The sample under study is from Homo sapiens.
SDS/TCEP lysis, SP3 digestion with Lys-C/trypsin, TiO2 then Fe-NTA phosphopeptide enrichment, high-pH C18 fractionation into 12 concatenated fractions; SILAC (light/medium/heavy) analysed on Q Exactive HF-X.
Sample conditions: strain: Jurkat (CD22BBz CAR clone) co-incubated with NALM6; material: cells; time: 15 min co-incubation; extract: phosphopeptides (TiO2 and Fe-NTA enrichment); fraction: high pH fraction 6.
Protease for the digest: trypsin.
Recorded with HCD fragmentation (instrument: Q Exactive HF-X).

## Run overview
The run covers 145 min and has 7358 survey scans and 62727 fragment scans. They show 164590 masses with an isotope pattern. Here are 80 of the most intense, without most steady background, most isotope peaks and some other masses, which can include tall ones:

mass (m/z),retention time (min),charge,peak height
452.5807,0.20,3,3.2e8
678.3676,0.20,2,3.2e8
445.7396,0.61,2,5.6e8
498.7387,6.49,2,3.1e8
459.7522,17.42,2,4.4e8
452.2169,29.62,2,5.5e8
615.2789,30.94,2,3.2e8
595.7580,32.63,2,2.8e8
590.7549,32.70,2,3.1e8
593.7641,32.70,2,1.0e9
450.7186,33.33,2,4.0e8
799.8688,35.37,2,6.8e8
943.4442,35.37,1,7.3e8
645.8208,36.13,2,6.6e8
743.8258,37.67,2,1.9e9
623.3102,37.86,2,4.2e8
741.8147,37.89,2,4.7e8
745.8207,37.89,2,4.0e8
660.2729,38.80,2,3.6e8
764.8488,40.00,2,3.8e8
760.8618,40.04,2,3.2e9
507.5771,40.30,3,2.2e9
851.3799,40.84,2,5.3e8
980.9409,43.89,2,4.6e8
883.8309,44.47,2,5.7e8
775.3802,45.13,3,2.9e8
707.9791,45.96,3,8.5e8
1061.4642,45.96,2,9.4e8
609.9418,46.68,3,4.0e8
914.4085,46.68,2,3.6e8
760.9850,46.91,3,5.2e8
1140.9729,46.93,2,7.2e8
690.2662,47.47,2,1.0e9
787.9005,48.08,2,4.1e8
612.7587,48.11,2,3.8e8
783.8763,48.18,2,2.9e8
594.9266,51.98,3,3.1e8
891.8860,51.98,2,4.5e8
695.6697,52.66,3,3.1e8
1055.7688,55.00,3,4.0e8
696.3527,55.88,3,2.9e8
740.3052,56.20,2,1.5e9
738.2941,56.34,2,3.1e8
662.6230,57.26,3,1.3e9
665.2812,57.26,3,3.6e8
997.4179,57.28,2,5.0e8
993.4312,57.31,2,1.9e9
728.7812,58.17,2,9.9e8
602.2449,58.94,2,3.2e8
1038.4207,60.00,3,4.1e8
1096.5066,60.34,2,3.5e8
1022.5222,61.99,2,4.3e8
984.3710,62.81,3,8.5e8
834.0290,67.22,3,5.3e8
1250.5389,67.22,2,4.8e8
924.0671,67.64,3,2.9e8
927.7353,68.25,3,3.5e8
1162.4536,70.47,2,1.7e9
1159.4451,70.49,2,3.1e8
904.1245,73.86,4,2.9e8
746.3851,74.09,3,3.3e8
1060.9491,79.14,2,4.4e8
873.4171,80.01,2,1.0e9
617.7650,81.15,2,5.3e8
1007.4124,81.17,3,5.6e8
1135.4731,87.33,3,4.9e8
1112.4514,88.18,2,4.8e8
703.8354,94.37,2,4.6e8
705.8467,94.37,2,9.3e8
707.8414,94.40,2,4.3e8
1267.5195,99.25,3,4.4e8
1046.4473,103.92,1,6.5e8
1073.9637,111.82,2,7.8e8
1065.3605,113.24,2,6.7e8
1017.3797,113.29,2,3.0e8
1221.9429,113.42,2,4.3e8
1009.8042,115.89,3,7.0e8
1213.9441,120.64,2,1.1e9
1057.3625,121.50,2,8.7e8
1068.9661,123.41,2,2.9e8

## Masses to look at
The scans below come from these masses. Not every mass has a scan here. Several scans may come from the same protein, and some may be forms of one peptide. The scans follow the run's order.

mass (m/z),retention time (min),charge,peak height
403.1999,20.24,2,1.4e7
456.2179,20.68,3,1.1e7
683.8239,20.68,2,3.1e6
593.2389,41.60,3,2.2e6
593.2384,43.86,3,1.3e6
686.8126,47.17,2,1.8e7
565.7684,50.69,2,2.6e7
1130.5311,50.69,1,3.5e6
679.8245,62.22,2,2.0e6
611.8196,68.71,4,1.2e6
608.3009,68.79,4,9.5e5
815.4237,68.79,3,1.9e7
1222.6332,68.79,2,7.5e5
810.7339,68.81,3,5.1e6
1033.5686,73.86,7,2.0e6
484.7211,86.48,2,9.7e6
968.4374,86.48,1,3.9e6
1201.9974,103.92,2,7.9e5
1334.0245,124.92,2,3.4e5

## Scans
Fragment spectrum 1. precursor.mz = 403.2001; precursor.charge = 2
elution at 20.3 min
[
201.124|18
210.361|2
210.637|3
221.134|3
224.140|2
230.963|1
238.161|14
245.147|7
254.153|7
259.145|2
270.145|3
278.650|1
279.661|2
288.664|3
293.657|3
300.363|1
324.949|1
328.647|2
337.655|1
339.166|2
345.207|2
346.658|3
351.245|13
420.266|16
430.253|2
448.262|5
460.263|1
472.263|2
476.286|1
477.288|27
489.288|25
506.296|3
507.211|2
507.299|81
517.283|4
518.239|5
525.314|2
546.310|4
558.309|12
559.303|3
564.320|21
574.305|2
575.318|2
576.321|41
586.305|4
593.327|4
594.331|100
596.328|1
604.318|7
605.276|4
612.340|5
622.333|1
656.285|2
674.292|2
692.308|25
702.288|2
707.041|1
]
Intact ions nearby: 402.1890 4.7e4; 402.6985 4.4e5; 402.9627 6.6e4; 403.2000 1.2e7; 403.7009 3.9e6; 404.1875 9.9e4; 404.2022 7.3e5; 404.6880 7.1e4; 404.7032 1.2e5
Annotated peaks:
238.161,y_2
351.245,y_3
518.239,y_4
605.276,y_5
692.308,y_6
346.658,y_6++
201.124,b_2
221.134,y_2-NH3
420.266,y_4-H3PO4
210.637,y_4-H3PO4++
507.299,y_5-H3PO4
254.153,y_5-H3PO4++
594.331,y_6-H3PO4
674.292,y_6-H2O
337.655,y_6-H2O++
270.145,b_3-H2O
Match: LSSS(ph)LGR(+6) (confidence 50%); else ISSS(ph)LGR(+6) (confidence 50%)
Protein: Rhotekin (RTKN, Q9BST9) (or a close relative)

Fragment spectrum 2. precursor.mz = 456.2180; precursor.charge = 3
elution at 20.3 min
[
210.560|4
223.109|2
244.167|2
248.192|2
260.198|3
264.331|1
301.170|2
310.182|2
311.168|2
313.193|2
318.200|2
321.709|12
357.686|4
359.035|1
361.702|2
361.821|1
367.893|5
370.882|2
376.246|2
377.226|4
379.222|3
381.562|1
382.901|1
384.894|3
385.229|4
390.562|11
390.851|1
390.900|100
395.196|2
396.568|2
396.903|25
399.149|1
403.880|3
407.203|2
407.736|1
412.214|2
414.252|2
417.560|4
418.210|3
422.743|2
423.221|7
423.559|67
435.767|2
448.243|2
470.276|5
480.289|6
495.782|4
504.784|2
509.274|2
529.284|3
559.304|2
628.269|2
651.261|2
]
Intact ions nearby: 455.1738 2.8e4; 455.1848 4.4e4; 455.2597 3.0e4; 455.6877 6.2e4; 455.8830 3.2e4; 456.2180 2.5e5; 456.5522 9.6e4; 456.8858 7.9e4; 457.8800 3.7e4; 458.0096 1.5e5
Annotated peaks:
310.182,y_2
480.289,y_4
321.709,y_5++
379.222,y_6++
435.767,y_7++
313.193,y_5-NH3++
470.276,y_8-H3PO4++
399.149,b_3-H3PO4
395.196,b_6-H3PO4++
423.559,prec-H3PO4+++
Match: S(ph)R(+6)S(ph)IDR(+6)GLER(+6) (confidence 90%)
Protein: Pre-mRNA-splicing factor 38B (PRPF38B, Q5VTL8)

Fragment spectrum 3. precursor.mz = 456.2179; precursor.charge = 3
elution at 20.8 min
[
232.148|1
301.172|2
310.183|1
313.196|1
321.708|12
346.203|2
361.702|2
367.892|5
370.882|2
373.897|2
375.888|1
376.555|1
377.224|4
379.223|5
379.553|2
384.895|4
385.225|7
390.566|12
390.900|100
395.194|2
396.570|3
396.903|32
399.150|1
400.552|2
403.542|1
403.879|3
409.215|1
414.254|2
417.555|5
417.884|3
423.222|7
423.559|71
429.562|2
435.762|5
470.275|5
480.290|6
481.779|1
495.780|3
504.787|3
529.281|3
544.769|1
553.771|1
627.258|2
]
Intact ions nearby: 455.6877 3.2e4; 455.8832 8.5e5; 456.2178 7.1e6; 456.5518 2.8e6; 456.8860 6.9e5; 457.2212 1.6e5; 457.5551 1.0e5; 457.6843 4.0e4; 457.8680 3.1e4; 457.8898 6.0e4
The same precursor as scan 2 and at about the same time. Shared peaks include scan 2's y_2, y_4, y_5++, y_6++ and y_7++.
Annotated peaks:
310.183,y_2
480.290,y_4
321.708,y_5++
379.223,y_6++
435.762,y_7++
400.552,y_9+++
313.196,y_5-NH3++
470.275,y_8-H3PO4++
232.148,b_2-H3PO4
399.150,b_3-H3PO4
627.258,b_5-H3PO4
395.194,b_6-H3PO4++
544.769,b_9-H3PO4++
423.559,prec-H3PO4+++
Match: S(ph)R(+6)S(ph)IDR(+6)GLER(+6) (confidence 99%)
Protein: Pre-mRNA-splicing factor 38B (PRPF38B, Q5VTL8)

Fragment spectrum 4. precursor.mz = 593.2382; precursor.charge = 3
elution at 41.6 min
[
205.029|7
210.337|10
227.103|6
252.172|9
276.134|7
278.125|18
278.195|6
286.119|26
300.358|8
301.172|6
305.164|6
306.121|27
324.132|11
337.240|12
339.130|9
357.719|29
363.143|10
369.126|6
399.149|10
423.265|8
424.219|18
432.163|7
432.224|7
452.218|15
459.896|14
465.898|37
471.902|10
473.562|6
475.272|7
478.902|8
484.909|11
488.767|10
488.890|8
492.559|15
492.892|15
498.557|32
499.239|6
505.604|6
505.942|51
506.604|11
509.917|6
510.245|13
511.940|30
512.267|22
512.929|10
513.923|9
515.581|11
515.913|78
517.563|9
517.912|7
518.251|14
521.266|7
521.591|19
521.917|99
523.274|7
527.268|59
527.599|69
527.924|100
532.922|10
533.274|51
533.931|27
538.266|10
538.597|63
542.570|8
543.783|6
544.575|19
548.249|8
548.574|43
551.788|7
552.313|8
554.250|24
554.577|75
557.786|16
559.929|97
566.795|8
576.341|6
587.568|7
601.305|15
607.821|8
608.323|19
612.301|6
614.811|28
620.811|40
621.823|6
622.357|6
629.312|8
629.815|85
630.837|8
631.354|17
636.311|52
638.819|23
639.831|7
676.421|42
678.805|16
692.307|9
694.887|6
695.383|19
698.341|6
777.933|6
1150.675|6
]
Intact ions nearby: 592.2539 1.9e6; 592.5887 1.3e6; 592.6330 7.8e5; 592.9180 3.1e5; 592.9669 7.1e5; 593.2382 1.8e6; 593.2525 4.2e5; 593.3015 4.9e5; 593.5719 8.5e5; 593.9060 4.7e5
Annotated peaks:
423.265,y_3
552.313,y_4
357.719,y_5++
488.767,y_7++
324.132,b_3
523.274,y_8-H3PO4++
566.795,y_9-H3PO4++
678.805,y_11-H3PO4++
306.121,b_3-H2O
363.143,b_4-H2O
587.568,prec-NH3+++
Match: EGHGS(ph)SS(ph)FDR(+6)ELER(+6) (confidence 40%); else EGHGS(ph)S(ph)SFDR(+6)ELER(+6) (confidence 40%)
Protein: Pre-mRNA-splicing factor 38B (PRPF38B, Q5VTL8), if the peptide is right

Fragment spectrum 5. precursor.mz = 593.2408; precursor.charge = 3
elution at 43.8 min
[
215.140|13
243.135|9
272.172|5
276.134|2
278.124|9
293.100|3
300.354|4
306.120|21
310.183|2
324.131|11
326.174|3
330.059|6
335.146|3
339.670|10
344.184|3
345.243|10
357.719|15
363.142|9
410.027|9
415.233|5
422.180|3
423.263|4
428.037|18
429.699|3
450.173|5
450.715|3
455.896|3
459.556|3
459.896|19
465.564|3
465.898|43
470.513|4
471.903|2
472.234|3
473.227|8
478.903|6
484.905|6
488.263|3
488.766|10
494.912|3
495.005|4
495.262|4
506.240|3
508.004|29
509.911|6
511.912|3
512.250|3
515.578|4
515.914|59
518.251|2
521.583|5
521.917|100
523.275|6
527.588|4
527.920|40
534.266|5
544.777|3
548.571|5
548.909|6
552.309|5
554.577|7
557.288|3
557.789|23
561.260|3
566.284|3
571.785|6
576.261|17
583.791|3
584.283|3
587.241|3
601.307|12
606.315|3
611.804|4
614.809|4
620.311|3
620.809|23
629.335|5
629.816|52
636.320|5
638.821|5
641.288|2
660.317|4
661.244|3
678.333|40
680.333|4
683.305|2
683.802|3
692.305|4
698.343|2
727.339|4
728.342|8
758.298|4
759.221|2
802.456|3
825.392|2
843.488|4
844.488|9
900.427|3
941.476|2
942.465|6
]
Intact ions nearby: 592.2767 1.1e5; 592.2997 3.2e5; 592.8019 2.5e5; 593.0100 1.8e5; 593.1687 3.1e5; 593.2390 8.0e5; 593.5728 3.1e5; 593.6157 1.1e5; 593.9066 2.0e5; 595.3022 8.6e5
Annotated peaks:
310.183,y_2
423.263,y_3
552.309,y_4
357.719,y_5++
415.233,y_6++
488.766,y_7++
324.131,b_3
523.275,y_8-H3PO4++
306.120,b_3-H2O
363.142,b_4-H2O
450.173,b_5-H3PO4
Match: EGHGS(ph)SS(ph)FDR(+6)ELER(+6) (confidence 45%); else EGHGSS(ph)S(ph)FDR(+6)ELER(+6) (confidence 30%); else EGHGS(ph)S(ph)SFDR(+6)ELER(+6) (confidence 10%)
Protein: Pre-mRNA-splicing factor 38B (PRPF38B, Q5VTL8)

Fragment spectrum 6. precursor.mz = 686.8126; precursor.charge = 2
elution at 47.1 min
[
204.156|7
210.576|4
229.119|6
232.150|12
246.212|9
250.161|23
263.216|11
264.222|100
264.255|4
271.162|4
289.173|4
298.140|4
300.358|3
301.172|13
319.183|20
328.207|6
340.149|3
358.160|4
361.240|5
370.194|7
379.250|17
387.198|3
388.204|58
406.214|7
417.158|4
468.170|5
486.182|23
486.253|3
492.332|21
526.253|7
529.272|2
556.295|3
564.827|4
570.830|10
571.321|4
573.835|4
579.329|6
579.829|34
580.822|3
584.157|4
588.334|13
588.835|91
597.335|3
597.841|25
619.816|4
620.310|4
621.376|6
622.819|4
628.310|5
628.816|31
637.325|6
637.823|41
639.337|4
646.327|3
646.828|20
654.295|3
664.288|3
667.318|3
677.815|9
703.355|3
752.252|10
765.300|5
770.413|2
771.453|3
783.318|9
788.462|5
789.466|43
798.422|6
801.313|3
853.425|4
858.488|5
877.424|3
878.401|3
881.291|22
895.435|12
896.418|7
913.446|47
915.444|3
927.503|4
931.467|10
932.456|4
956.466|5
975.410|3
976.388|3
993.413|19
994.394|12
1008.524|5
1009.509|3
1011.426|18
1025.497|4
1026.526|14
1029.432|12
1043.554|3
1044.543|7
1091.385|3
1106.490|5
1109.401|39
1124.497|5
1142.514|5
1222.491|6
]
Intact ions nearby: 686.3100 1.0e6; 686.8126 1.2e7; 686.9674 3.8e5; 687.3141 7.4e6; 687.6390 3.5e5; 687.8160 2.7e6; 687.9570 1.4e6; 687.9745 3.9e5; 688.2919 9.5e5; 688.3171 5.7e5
Annotated peaks:
264.222,y_2
379.250,y_3
492.332,y_4
621.376,y_5
789.466,y_7
956.466,y_8
250.161,b_2
417.158,b_3
584.157,b_4
752.252,b_6
881.291,b_7
1109.401,b_9
1222.491,b_10
246.212,y_2-H2O
361.240,y_3-H2O
771.453,y_7-H2O
858.488,y_8-H3PO4
232.150,b_2-H2O
319.183,b_3-H3PO4
486.182,b_4-H3PO4
783.318,b_7-H3PO4
1011.426,b_9-H3PO4
1091.385,b_9-H2O
1124.497,b_10-H3PO4
637.823,prec-H3PO4++
229.119,int. LD
298.140,int. PAE
340.149,int. ELD-H2O
358.160,int. ELD
526.253,int. PAELD
639.337,int. PAELDL
Match: R(+6)SS(ph)S(ph)PAELDLK(+4) (confidence 50%); else R(+6)S(ph)SS(ph)PAELDLK(+4) (confidence 45%)
Protein: Ral GTPase-activating protein subunit alpha-2 (RALGAPA2, Q2PPJ7)

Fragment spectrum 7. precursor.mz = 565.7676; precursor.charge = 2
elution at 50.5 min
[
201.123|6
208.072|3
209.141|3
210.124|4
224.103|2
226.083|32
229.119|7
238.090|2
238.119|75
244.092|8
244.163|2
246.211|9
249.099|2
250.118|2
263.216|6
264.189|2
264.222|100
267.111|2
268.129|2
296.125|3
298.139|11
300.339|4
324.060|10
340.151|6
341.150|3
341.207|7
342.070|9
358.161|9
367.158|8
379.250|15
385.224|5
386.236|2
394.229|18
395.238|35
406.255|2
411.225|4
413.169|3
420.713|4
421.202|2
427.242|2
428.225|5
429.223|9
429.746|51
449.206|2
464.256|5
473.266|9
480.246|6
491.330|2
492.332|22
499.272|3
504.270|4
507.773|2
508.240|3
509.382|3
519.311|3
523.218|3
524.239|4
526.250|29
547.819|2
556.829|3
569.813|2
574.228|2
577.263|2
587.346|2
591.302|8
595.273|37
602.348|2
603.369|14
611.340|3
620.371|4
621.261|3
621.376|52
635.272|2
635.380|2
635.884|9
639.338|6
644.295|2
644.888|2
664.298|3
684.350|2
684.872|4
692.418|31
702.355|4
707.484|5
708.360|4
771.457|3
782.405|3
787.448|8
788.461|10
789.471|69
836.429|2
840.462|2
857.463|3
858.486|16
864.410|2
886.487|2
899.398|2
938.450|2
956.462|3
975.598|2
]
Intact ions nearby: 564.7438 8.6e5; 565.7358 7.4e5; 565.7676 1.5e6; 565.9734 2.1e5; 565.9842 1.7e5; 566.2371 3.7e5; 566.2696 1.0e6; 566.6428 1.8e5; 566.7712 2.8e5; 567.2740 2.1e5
Annotated peaks:
264.222,y_2
379.250,y_3
492.332,y_4
621.376,y_5
692.418,y_6
789.471,y_7
395.238,y_7++
956.462,y_8
342.070,b_3
246.211,y_2-H2O
603.369,y_5-H2O
771.457,y_7-H2O
386.236,y_7-H2O++
858.486,y_8-H3PO4
938.450,y_8-H2O
429.746,y_8-H3PO4++
473.266,y_9-H3PO4++
244.092,b_3-H3PO4
324.060,b_3-H2O
341.150,b_4-H3PO4
201.123,int. LD-CO
229.119,int. LD
298.139,int. PAE
340.151,int. ELD-H2O
358.161,int. ELD
411.225,int. PAEL
526.250,int. PAELD
639.338,int. PAELDL
Match: SSS(ph)PAELDLK(+4) (confidence 99%)
Protein: Ral GTPase-activating protein subunit alpha-2 (RALGAPA2, Q2PPJ7)

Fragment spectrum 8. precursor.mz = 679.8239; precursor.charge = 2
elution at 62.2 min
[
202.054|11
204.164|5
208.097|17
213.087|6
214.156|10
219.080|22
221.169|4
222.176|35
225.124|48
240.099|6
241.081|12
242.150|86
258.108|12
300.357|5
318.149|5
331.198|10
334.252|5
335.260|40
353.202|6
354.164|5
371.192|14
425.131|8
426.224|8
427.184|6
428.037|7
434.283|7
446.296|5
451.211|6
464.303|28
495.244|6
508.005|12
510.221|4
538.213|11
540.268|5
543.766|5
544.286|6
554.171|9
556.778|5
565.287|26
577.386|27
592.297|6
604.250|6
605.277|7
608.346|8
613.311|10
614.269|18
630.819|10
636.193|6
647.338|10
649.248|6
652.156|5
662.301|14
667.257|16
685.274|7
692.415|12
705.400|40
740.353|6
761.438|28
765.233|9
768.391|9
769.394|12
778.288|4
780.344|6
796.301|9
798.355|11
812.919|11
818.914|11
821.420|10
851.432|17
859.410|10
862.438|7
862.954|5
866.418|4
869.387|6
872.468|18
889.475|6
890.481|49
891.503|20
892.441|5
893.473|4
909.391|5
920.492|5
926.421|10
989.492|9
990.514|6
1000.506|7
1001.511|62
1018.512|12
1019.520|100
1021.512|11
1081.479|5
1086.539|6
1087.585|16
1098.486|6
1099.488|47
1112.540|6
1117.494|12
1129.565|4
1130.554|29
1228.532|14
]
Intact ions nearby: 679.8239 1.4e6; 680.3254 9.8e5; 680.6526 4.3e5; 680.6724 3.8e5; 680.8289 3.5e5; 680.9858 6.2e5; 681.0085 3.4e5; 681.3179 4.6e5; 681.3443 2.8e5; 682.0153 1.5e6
Annotated peaks:
222.176,y_2
335.260,y_3
464.303,y_4
577.386,y_5
692.415,y_6
859.410,y_7
1117.494,y_9
242.150,b_2
371.192,b_3
204.164,y_2-H2O
446.296,y_4-H2O
761.438,y_7-H3PO4
890.481,y_8-H3PO4
1019.520,y_9-H3PO4
1099.488,y_9-H2O
1228.532,y_10-NH3
225.124,b_2-NH3
354.164,b_3-NH3
765.233,b_6-NH3
214.156,a_2
240.099,int. QE-H2O
258.108,int. QE
Match: LQEES(ph)DLELAK(+4) (confidence 99%)
Protein: Eukaryotic translation initiation factor 3 subunit J (EIF3J, O75822)

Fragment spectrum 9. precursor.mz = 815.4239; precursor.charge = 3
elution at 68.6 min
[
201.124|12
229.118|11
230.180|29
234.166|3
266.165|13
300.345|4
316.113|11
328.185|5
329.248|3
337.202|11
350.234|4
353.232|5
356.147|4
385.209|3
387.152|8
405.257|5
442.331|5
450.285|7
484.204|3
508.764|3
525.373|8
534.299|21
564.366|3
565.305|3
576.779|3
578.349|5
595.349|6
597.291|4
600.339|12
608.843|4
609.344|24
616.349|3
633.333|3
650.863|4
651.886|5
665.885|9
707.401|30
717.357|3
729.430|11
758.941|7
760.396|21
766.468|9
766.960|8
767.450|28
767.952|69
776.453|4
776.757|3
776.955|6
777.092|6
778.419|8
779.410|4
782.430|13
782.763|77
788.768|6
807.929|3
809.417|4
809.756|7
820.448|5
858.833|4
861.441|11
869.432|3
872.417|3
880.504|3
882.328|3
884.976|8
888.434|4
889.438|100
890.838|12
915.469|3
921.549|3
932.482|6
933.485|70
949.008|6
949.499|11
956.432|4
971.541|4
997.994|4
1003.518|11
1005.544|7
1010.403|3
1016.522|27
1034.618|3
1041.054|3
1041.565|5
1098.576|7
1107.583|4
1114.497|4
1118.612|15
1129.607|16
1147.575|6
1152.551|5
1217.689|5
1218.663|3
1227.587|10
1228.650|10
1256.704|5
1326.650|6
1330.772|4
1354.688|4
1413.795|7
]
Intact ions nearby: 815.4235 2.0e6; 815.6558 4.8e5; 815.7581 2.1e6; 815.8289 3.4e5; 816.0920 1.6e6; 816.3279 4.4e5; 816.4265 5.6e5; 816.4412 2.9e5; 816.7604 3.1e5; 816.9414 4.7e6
Annotated peaks:
266.165,y_2
337.202,y_3
450.285,y_4
578.349,y_5
933.485,y_8
1114.497,y_9
1227.587,y_10
1326.650,y_11
778.419,y_13++
405.257,b_3
534.299,b_4
760.396,b_6
889.438,b_7
1118.612,b_9
1217.689,b_10
609.344,b_10++
1330.772,b_11
665.885,b_11++
869.432,b_14++
997.994,b_16++
1147.575,b_19++
915.469,y_8-H2O
1016.522,y_9-H3PO4
508.764,y_9-H3PO4++
1129.607,y_10-H3PO4
565.305,y_10-H3PO4++
729.430,y_13-H3PO4++
872.417,b_7-NH3
600.339,b_10-H2O++
1413.795,b_12-H3PO4
820.448,b_14-H3PO4++
884.976,b_15-H3PO4++
949.008,b_16-H3PO4++
1005.544,b_17-H3PO4++
1041.054,b_18-H3PO4++
1098.576,b_19-H3PO4++
861.441,a_7
782.763,prec-H3PO4+++
809.417,prec-H2O+++
809.756,prec-NH3+++
230.180,int. PK(+4)
329.248,int. PK(+4)V
356.147,int. EEP
387.152,int. EEQ
442.331,int. PK(+4)VL
484.204,int. PEEQ
597.291,int. PEEQL
Match: R(+6)LEEPEEPK(+4)VLT(ph)PEEQLADK(+4) (confidence 99%)
Protein: Eukaryotic translation initiation factor 3 subunit J (EIF3J, O75822)

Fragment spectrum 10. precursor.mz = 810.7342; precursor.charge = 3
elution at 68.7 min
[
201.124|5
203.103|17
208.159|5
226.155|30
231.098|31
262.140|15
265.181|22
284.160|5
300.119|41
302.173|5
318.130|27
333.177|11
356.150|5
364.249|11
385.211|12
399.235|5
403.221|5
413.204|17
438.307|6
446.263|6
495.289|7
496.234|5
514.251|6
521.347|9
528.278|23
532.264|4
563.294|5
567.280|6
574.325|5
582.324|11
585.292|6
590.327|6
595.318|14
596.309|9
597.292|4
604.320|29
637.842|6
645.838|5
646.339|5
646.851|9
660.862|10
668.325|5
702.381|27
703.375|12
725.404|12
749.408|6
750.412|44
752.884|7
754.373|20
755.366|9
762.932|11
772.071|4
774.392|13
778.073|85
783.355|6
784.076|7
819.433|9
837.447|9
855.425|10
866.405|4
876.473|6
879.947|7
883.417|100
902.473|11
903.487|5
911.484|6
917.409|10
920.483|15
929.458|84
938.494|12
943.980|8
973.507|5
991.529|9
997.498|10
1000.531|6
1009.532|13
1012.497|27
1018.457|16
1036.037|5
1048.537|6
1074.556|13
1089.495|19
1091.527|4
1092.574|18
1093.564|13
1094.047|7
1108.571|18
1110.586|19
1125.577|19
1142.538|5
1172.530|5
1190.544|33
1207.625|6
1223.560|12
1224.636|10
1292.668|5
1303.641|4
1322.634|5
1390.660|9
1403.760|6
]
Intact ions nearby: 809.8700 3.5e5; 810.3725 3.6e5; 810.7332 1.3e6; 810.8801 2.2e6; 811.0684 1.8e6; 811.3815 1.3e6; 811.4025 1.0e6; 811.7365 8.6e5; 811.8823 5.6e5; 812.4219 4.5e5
Annotated peaks:
262.140,y_2
333.177,y_3
446.263,y_4
574.325,y_5
929.458,y_8
1223.560,y_10
1322.634,y_11
774.392,y_13++
399.235,b_3
528.278,b_4
754.373,b_6
883.417,b_7
1108.571,b_9
1207.625,b_10
604.320,b_10++
660.862,b_11++
1142.538,b_19++
1012.497,y_9-H3PO4
1125.577,y_10-H3PO4
563.294,y_10-H3PO4++
1224.636,y_11-H3PO4
725.404,y_13-H3PO4++
1091.527,b_9-NH3
595.318,b_10-H2O++
1403.760,b_12-H3PO4
702.381,b_12-H3PO4++
879.947,b_15-H3PO4++
943.980,b_16-H3PO4++
1000.531,b_17-H3PO4++
1036.037,b_18-H3PO4++
1093.564,b_19-H3PO4++
855.425,a_7
778.073,prec-H3PO4+++
226.155,int. PK
438.307,int. PKVL
597.292,int. PEEQL
668.325,int. PEEQLA
Match: RLEEPEEPKVLT(ph)PEEQLADK (confidence 99%)
Protein: Eukaryotic translation initiation factor 3 subunit J (EIF3J, O75822)

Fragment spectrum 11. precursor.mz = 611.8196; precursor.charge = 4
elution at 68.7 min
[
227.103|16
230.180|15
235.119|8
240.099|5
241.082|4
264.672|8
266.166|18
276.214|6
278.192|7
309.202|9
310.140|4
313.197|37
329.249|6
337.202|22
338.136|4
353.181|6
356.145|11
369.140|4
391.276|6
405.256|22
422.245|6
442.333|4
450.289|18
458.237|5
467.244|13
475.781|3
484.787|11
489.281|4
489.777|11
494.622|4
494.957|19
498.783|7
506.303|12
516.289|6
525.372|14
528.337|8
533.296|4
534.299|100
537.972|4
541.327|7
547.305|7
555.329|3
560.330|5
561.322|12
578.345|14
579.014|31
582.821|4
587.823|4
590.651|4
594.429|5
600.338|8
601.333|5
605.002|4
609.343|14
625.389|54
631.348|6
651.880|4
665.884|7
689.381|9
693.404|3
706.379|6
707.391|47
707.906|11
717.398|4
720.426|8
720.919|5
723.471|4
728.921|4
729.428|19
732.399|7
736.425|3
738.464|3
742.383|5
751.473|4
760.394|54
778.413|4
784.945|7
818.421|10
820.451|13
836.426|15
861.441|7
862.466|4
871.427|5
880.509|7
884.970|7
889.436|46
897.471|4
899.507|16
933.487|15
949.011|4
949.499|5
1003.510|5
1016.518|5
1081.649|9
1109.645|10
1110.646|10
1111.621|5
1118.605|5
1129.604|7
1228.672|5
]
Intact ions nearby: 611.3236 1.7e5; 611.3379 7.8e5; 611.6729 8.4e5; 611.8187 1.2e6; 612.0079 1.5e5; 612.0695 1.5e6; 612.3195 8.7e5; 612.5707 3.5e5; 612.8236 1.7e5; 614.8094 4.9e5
Same neutral mass as scan 9, at another charge and at about the same time. The peaks in common include that scan's b_10++, b_11++, y_2, y_3, y_4, y_5, y_8 and y_13++.
Annotated peaks:
266.166,y_2
337.202,y_3
450.289,y_4
578.345,y_5
707.391,y_6
836.426,y_7
933.487,y_8
467.244,y_8++
778.413,y_13++
276.214,b_2
405.256,b_3
534.299,b_4
631.348,b_5
760.394,b_6
889.436,b_7
1118.605,b_9
609.343,b_10++
665.884,b_11++
560.330,y_5-H2O
561.322,y_5-NH3
689.381,y_6-H2O
818.421,y_7-H2O
458.237,y_8-H2O++
1016.518,y_9-H3PO4
1129.604,y_10-H3PO4
1228.672,y_11-H3PO4
729.428,y_13-H3PO4++
516.289,b_4-H2O
742.383,b_6-H2O
871.427,b_7-H2O
600.338,b_10-H2O++
820.451,b_14-H3PO4++
884.970,b_15-H3PO4++
949.011,b_16-H3PO4++
506.303,a_4
732.399,a_6
861.441,a_7
227.103,int. EP
230.180,int. PK(+4)
329.249,int. PK(+4)V
338.136,int. EEP-H2O
356.145,int. EEP
442.333,int. PK(+4)VL
Match: R(+6)LEEPEEPK(+4)VLT(ph)PEEQLADK(+4) (confidence 99%)
Protein: Eukaryotic translation initiation factor 3 subunit J (EIF3J, O75822)

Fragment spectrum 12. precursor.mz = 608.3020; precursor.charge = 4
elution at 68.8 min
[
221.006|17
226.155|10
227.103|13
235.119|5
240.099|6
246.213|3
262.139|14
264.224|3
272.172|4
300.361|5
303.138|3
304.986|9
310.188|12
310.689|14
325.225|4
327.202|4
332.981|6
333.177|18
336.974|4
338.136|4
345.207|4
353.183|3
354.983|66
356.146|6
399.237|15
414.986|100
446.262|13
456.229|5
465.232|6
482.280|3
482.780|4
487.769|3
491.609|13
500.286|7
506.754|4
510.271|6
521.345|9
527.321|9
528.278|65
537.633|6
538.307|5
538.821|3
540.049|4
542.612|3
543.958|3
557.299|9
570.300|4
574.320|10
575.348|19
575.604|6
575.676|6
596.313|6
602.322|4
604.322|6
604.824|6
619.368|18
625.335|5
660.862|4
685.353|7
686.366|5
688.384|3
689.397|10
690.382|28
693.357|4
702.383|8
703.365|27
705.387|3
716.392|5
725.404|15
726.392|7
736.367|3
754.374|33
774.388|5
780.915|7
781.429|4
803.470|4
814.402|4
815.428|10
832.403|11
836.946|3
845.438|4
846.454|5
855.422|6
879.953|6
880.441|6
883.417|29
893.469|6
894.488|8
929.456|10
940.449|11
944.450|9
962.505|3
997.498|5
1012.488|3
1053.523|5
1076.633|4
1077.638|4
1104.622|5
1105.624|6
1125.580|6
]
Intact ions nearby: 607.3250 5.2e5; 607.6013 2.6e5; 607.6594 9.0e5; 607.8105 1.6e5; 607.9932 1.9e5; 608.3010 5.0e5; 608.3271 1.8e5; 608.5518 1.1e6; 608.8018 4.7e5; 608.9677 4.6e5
The same neutral mass as scan 10, at another charge and at about the same time. Recurring here: scan 10's b_10++, b_11++, y_2, y_3, y_4, y_5, y_8 and y_13++.
Annotated peaks:
262.139,y_2
333.177,y_3
446.262,y_4
574.320,y_5
703.365,y_6
832.403,y_7
929.456,y_8
465.232,y_8++
774.388,y_13++
399.237,b_3
528.278,b_4
625.335,b_5
754.374,b_6
883.417,b_7
604.322,b_10++
660.862,b_11++
557.299,y_5-NH3
685.353,y_6-H2O
814.402,y_7-H2O
456.229,y_8-H2O++
1012.488,y_9-H3PO4
506.754,y_9-H3PO4++
1125.580,y_10-H3PO4
725.404,y_13-H3PO4++
510.271,b_4-H2O
736.367,b_6-H2O
702.383,b_12-H3PO4++
815.428,b_14-H3PO4++
855.422,b_14-H2O++
879.953,b_15-H3PO4++
500.286,a_4
325.225,int. PKV
338.136,int. EEP-H2O
356.146,int. EEP
604.824,b_10++ M+1
Match: RLEEPEEPKVLT(ph)PEEQLADK (confidence 99%)
Protein: Eukaryotic translation initiation factor 3 subunit J (EIF3J, O75822)

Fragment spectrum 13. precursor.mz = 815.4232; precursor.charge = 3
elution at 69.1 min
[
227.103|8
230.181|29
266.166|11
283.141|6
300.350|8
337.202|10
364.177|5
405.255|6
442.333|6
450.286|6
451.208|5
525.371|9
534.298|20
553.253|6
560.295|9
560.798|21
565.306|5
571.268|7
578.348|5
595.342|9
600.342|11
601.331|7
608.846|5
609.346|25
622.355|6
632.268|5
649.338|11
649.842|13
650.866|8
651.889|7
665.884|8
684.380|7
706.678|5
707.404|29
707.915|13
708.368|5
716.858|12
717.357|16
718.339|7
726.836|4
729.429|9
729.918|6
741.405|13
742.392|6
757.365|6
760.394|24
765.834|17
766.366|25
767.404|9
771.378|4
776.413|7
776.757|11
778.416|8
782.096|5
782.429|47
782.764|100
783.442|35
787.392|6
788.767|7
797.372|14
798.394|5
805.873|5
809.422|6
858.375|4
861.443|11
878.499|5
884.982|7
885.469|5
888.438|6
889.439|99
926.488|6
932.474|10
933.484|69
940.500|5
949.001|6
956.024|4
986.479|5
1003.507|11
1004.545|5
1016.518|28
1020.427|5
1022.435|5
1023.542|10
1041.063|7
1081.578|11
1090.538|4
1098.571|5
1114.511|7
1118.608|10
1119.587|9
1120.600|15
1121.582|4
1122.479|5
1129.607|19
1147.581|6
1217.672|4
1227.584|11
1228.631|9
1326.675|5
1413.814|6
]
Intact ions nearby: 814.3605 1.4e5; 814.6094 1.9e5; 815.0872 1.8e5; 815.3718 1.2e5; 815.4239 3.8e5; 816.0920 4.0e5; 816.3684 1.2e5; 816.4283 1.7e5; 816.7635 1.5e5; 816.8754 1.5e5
The same neutral mass as scan 11, at another charge and at about the same time. Shared peaks include scan 11's b_10++, b_11++, y_2, y_3, y_4, y_5, y_8 and y_13++.
Annotated peaks:
266.166,y_2
337.202,y_3
450.286,y_4
578.348,y_5
933.484,y_8
1114.511,y_9
1227.584,y_10
778.416,y_13++
405.255,b_3
534.298,b_4
760.394,b_6
889.439,b_7
986.479,b_8
1118.608,b_9
1217.672,b_10
609.346,b_10++
665.884,b_11++
1147.581,b_19++
1016.518,y_9-H3PO4
1129.607,y_10-H3PO4
565.306,y_10-H3PO4++
729.429,y_13-H3PO4++
742.392,b_6-H2O
600.342,b_10-H2O++
1413.814,b_12-H3PO4
707.404,b_12-H3PO4++
884.982,b_15-H3PO4++
949.001,b_16-H3PO4++
1041.063,b_18-H3PO4++
1098.571,b_19-H3PO4++
861.443,a_7
782.764,prec-H3PO4+++
809.422,prec-H2O+++
227.103,int. EP
230.181,int. PK(+4)
442.333,int. PK(+4)VL
Match: R(+6)LEEPEEPK(+4)VLT(ph)PEEQLADK(+4) (confidence 99%)
Protein: Eukaryotic translation initiation factor 3 subunit J (EIF3J, O75822)

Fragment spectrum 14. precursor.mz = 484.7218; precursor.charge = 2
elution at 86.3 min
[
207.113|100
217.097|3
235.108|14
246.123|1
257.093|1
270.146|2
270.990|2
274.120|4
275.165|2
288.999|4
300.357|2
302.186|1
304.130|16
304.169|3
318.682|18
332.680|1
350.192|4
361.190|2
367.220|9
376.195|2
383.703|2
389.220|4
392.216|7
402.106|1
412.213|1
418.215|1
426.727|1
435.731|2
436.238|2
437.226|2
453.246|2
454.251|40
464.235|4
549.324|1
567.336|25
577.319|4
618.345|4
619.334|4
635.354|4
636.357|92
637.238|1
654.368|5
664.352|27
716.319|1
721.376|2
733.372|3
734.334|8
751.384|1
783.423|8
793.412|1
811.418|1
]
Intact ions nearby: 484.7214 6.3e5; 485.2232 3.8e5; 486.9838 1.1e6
Annotated peaks:
367.220,y_2
454.251,y_3
567.336,y_4
734.334,y_5
235.108,b_2
402.106,b_3
350.192,y_2-NH3
436.238,y_3-H2O
437.226,y_3-NH3
549.324,y_4-H2O
275.165,y_4-H2O++
636.357,y_5-H3PO4
716.319,y_5-H2O
318.682,y_5-H3PO4++
783.423,y_6-H3PO4
392.216,y_6-H3PO4++
217.097,b_2-H2O
304.130,b_3-H3PO4
207.113,a_2
435.731,prec-H3PO4++
246.123,int. SW-CO
274.120,int. SW
Match: SFS(ph)LSWR(+6) (confidence 99%)
Protein: Ral GTPase-activating protein subunit alpha-2 (RALGAPA2, Q2PPJ7)

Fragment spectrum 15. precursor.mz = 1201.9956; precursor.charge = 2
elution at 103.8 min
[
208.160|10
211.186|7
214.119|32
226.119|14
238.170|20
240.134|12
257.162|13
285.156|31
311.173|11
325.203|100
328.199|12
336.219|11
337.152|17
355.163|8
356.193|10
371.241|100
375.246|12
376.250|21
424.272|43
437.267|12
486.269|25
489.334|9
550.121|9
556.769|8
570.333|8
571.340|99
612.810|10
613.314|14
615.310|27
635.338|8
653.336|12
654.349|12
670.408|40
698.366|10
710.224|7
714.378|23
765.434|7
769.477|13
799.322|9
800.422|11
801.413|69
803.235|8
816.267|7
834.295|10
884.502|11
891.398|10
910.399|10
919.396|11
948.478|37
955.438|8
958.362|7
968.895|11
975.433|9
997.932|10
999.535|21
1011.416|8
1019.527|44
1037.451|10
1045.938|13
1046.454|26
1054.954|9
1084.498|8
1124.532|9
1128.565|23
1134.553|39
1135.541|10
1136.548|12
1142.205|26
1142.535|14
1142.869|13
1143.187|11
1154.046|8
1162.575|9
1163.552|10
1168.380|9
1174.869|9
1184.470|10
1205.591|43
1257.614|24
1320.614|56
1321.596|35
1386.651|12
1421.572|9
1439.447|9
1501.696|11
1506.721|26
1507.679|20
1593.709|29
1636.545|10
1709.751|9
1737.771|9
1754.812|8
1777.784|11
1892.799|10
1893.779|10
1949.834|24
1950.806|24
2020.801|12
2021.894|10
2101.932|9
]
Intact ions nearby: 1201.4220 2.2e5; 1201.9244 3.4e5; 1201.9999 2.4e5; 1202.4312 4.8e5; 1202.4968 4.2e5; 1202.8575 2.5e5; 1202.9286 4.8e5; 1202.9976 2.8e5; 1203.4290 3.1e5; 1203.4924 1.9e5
Annotated peaks:
371.241,y_3
486.269,y_4
615.310,y_5
714.378,y_6
801.413,y_7
948.478,y_8
1019.527,y_9
1134.553,y_10
1205.591,y_11
1320.614,y_12
1593.709,y_14
214.119,b_3
285.156,b_4
356.193,b_5
257.162,y_2-NH3
1777.784,y_16-H3PO4
1892.799,y_17-H3PO4
1949.834,y_18-H3PO4
1046.454,y_20-H3PO4++
799.322,b_10-H3PO4
328.199,a_5
Match: AAAAAGDS(ph)DSWDADAFSVEDPVR (confidence 90%); else AAAAAGDSDS(ph)WDADAFSVEDPVR (confidence 10%)
Protein: Eukaryotic translation initiation factor 3 subunit J (EIF3J, O75822)

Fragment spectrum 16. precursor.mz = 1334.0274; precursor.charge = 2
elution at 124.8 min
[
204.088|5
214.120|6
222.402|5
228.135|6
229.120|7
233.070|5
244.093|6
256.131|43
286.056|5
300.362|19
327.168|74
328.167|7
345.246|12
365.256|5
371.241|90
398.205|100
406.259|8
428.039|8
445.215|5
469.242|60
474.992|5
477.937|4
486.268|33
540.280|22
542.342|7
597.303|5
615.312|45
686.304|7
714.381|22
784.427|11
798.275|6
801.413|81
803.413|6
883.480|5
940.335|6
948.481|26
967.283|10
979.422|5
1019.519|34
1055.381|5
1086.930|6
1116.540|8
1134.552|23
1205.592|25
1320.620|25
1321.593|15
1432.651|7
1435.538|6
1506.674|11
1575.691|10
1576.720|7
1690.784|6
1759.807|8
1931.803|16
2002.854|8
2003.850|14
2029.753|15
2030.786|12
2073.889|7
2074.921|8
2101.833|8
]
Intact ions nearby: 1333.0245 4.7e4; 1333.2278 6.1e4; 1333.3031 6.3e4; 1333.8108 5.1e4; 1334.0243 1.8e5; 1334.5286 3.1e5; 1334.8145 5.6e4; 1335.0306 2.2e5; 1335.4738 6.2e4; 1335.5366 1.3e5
Relative to scan 15, this peptide measures about 264.06 Da heavier. Shared peaks include that scan's y_5, y_6, y_7, y_8, y_9, y_10, y_11 and y_12.
Annotated peaks:
371.241,y_3
486.268,y_4
615.312,y_5
714.381,y_6
801.413,y_7
948.481,y_8
1019.519,y_9
1134.552,y_10
1205.592,y_11
1320.620,y_12
256.131,b_3
327.168,b_4
398.205,b_5
469.242,b_6
540.280,b_7
597.303,b_8
1116.540,y_10-H2O
1055.381,y_18-H2O++
228.135,a_3
214.120,int. AAA
229.120,int. VE
244.093,int. AGD
Match: (ac)-AAAAAAAGDS(ph)DS(ph)WDADAFSVEDPVR (confidence 99%)
Protein: Eukaryotic translation initiation factor 3 subunit J (EIF3J, O75822)

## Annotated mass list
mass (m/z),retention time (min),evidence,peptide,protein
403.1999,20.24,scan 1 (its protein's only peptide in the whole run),LSSS(ph)LGR(+6) (I or L uncertain),RTKN (or a close relative) (rests on one peptide)
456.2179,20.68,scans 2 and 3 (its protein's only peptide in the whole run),S(ph)R(+6)S(ph)IDR(+6)GLER(+6),PRPF38B (rests on one peptide)
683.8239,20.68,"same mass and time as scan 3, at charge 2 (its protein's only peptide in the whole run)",S(ph)R(+6)S(ph)IDR(+6)GLER(+6),PRPF38B (rests on one peptide)
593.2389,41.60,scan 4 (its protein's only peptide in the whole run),EGHGS(ph)SS(ph)FDR(+6)ELER(+6) (only a guess),"PRPF38B, if the peptide is right (rests on one peptide)"
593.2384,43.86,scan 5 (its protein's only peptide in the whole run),EGHGS(ph)SS(ph)FDR(+6)ELER(+6) (site uncertain),PRPF38B (rests on one peptide)
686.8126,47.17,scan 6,R(+6)SS(ph)S(ph)PAELDLK(+4) (site uncertain),RALGAPA2
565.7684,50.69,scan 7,SSS(ph)PAELDLK(+4),RALGAPA2
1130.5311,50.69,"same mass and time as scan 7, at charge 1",SSS(ph)PAELDLK(+4),RALGAPA2
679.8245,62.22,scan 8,LQEES(ph)DLELAK(+4),EIF3J
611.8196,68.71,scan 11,R(+6)LEEPEEPK(+4)VLT(ph)PEEQLADK(+4),EIF3J
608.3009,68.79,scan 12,RLEEPEEPKVLT(ph)PEEQLADK,EIF3J
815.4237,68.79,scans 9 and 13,R(+6)LEEPEEPK(+4)VLT(ph)PEEQLADK(+4),EIF3J
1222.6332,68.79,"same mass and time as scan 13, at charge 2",R(+6)LEEPEEPK(+4)VLT(ph)PEEQLADK(+4),EIF3J
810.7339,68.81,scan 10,RLEEPEEPKVLT(ph)PEEQLADK,EIF3J
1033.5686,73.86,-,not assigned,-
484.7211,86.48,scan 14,SFS(ph)LSWR(+6),RALGAPA2
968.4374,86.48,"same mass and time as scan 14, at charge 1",SFS(ph)LSWR(+6),RALGAPA2
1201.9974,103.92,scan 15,AAAAAGDS(ph)DSWDADAFSVEDPVR (site uncertain),EIF3J
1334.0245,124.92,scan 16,(ac)-AAAAAAAGDS(ph)DS(ph)WDADAFSVEDPVR,EIF3J

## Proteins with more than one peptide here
- Scans 2, 3 and 5: 2 peptides of Pre-mRNA-splicing factor 38B (PRPF38B, Q5VTL8). These scans cover residues 284-297 and 318-327 of its 546 residues. Scan 4 may belong here too.
- Scans 6, 7 and 14: 3 peptides of Ral GTPase-activating protein subunit alpha-2 (RALGAPA2, Q2PPJ7). These scans cover residues 694-700 and 818-828 of its 1873 residues.
- Scans 8, 9, 10, 11, 12, 13, 15 and 16: 4 peptides of Eukaryotic translation initiation factor 3 subunit J (EIF3J, O75822). These scans cover residues 2-26, 98-117 and 123-133 of its 258 residues.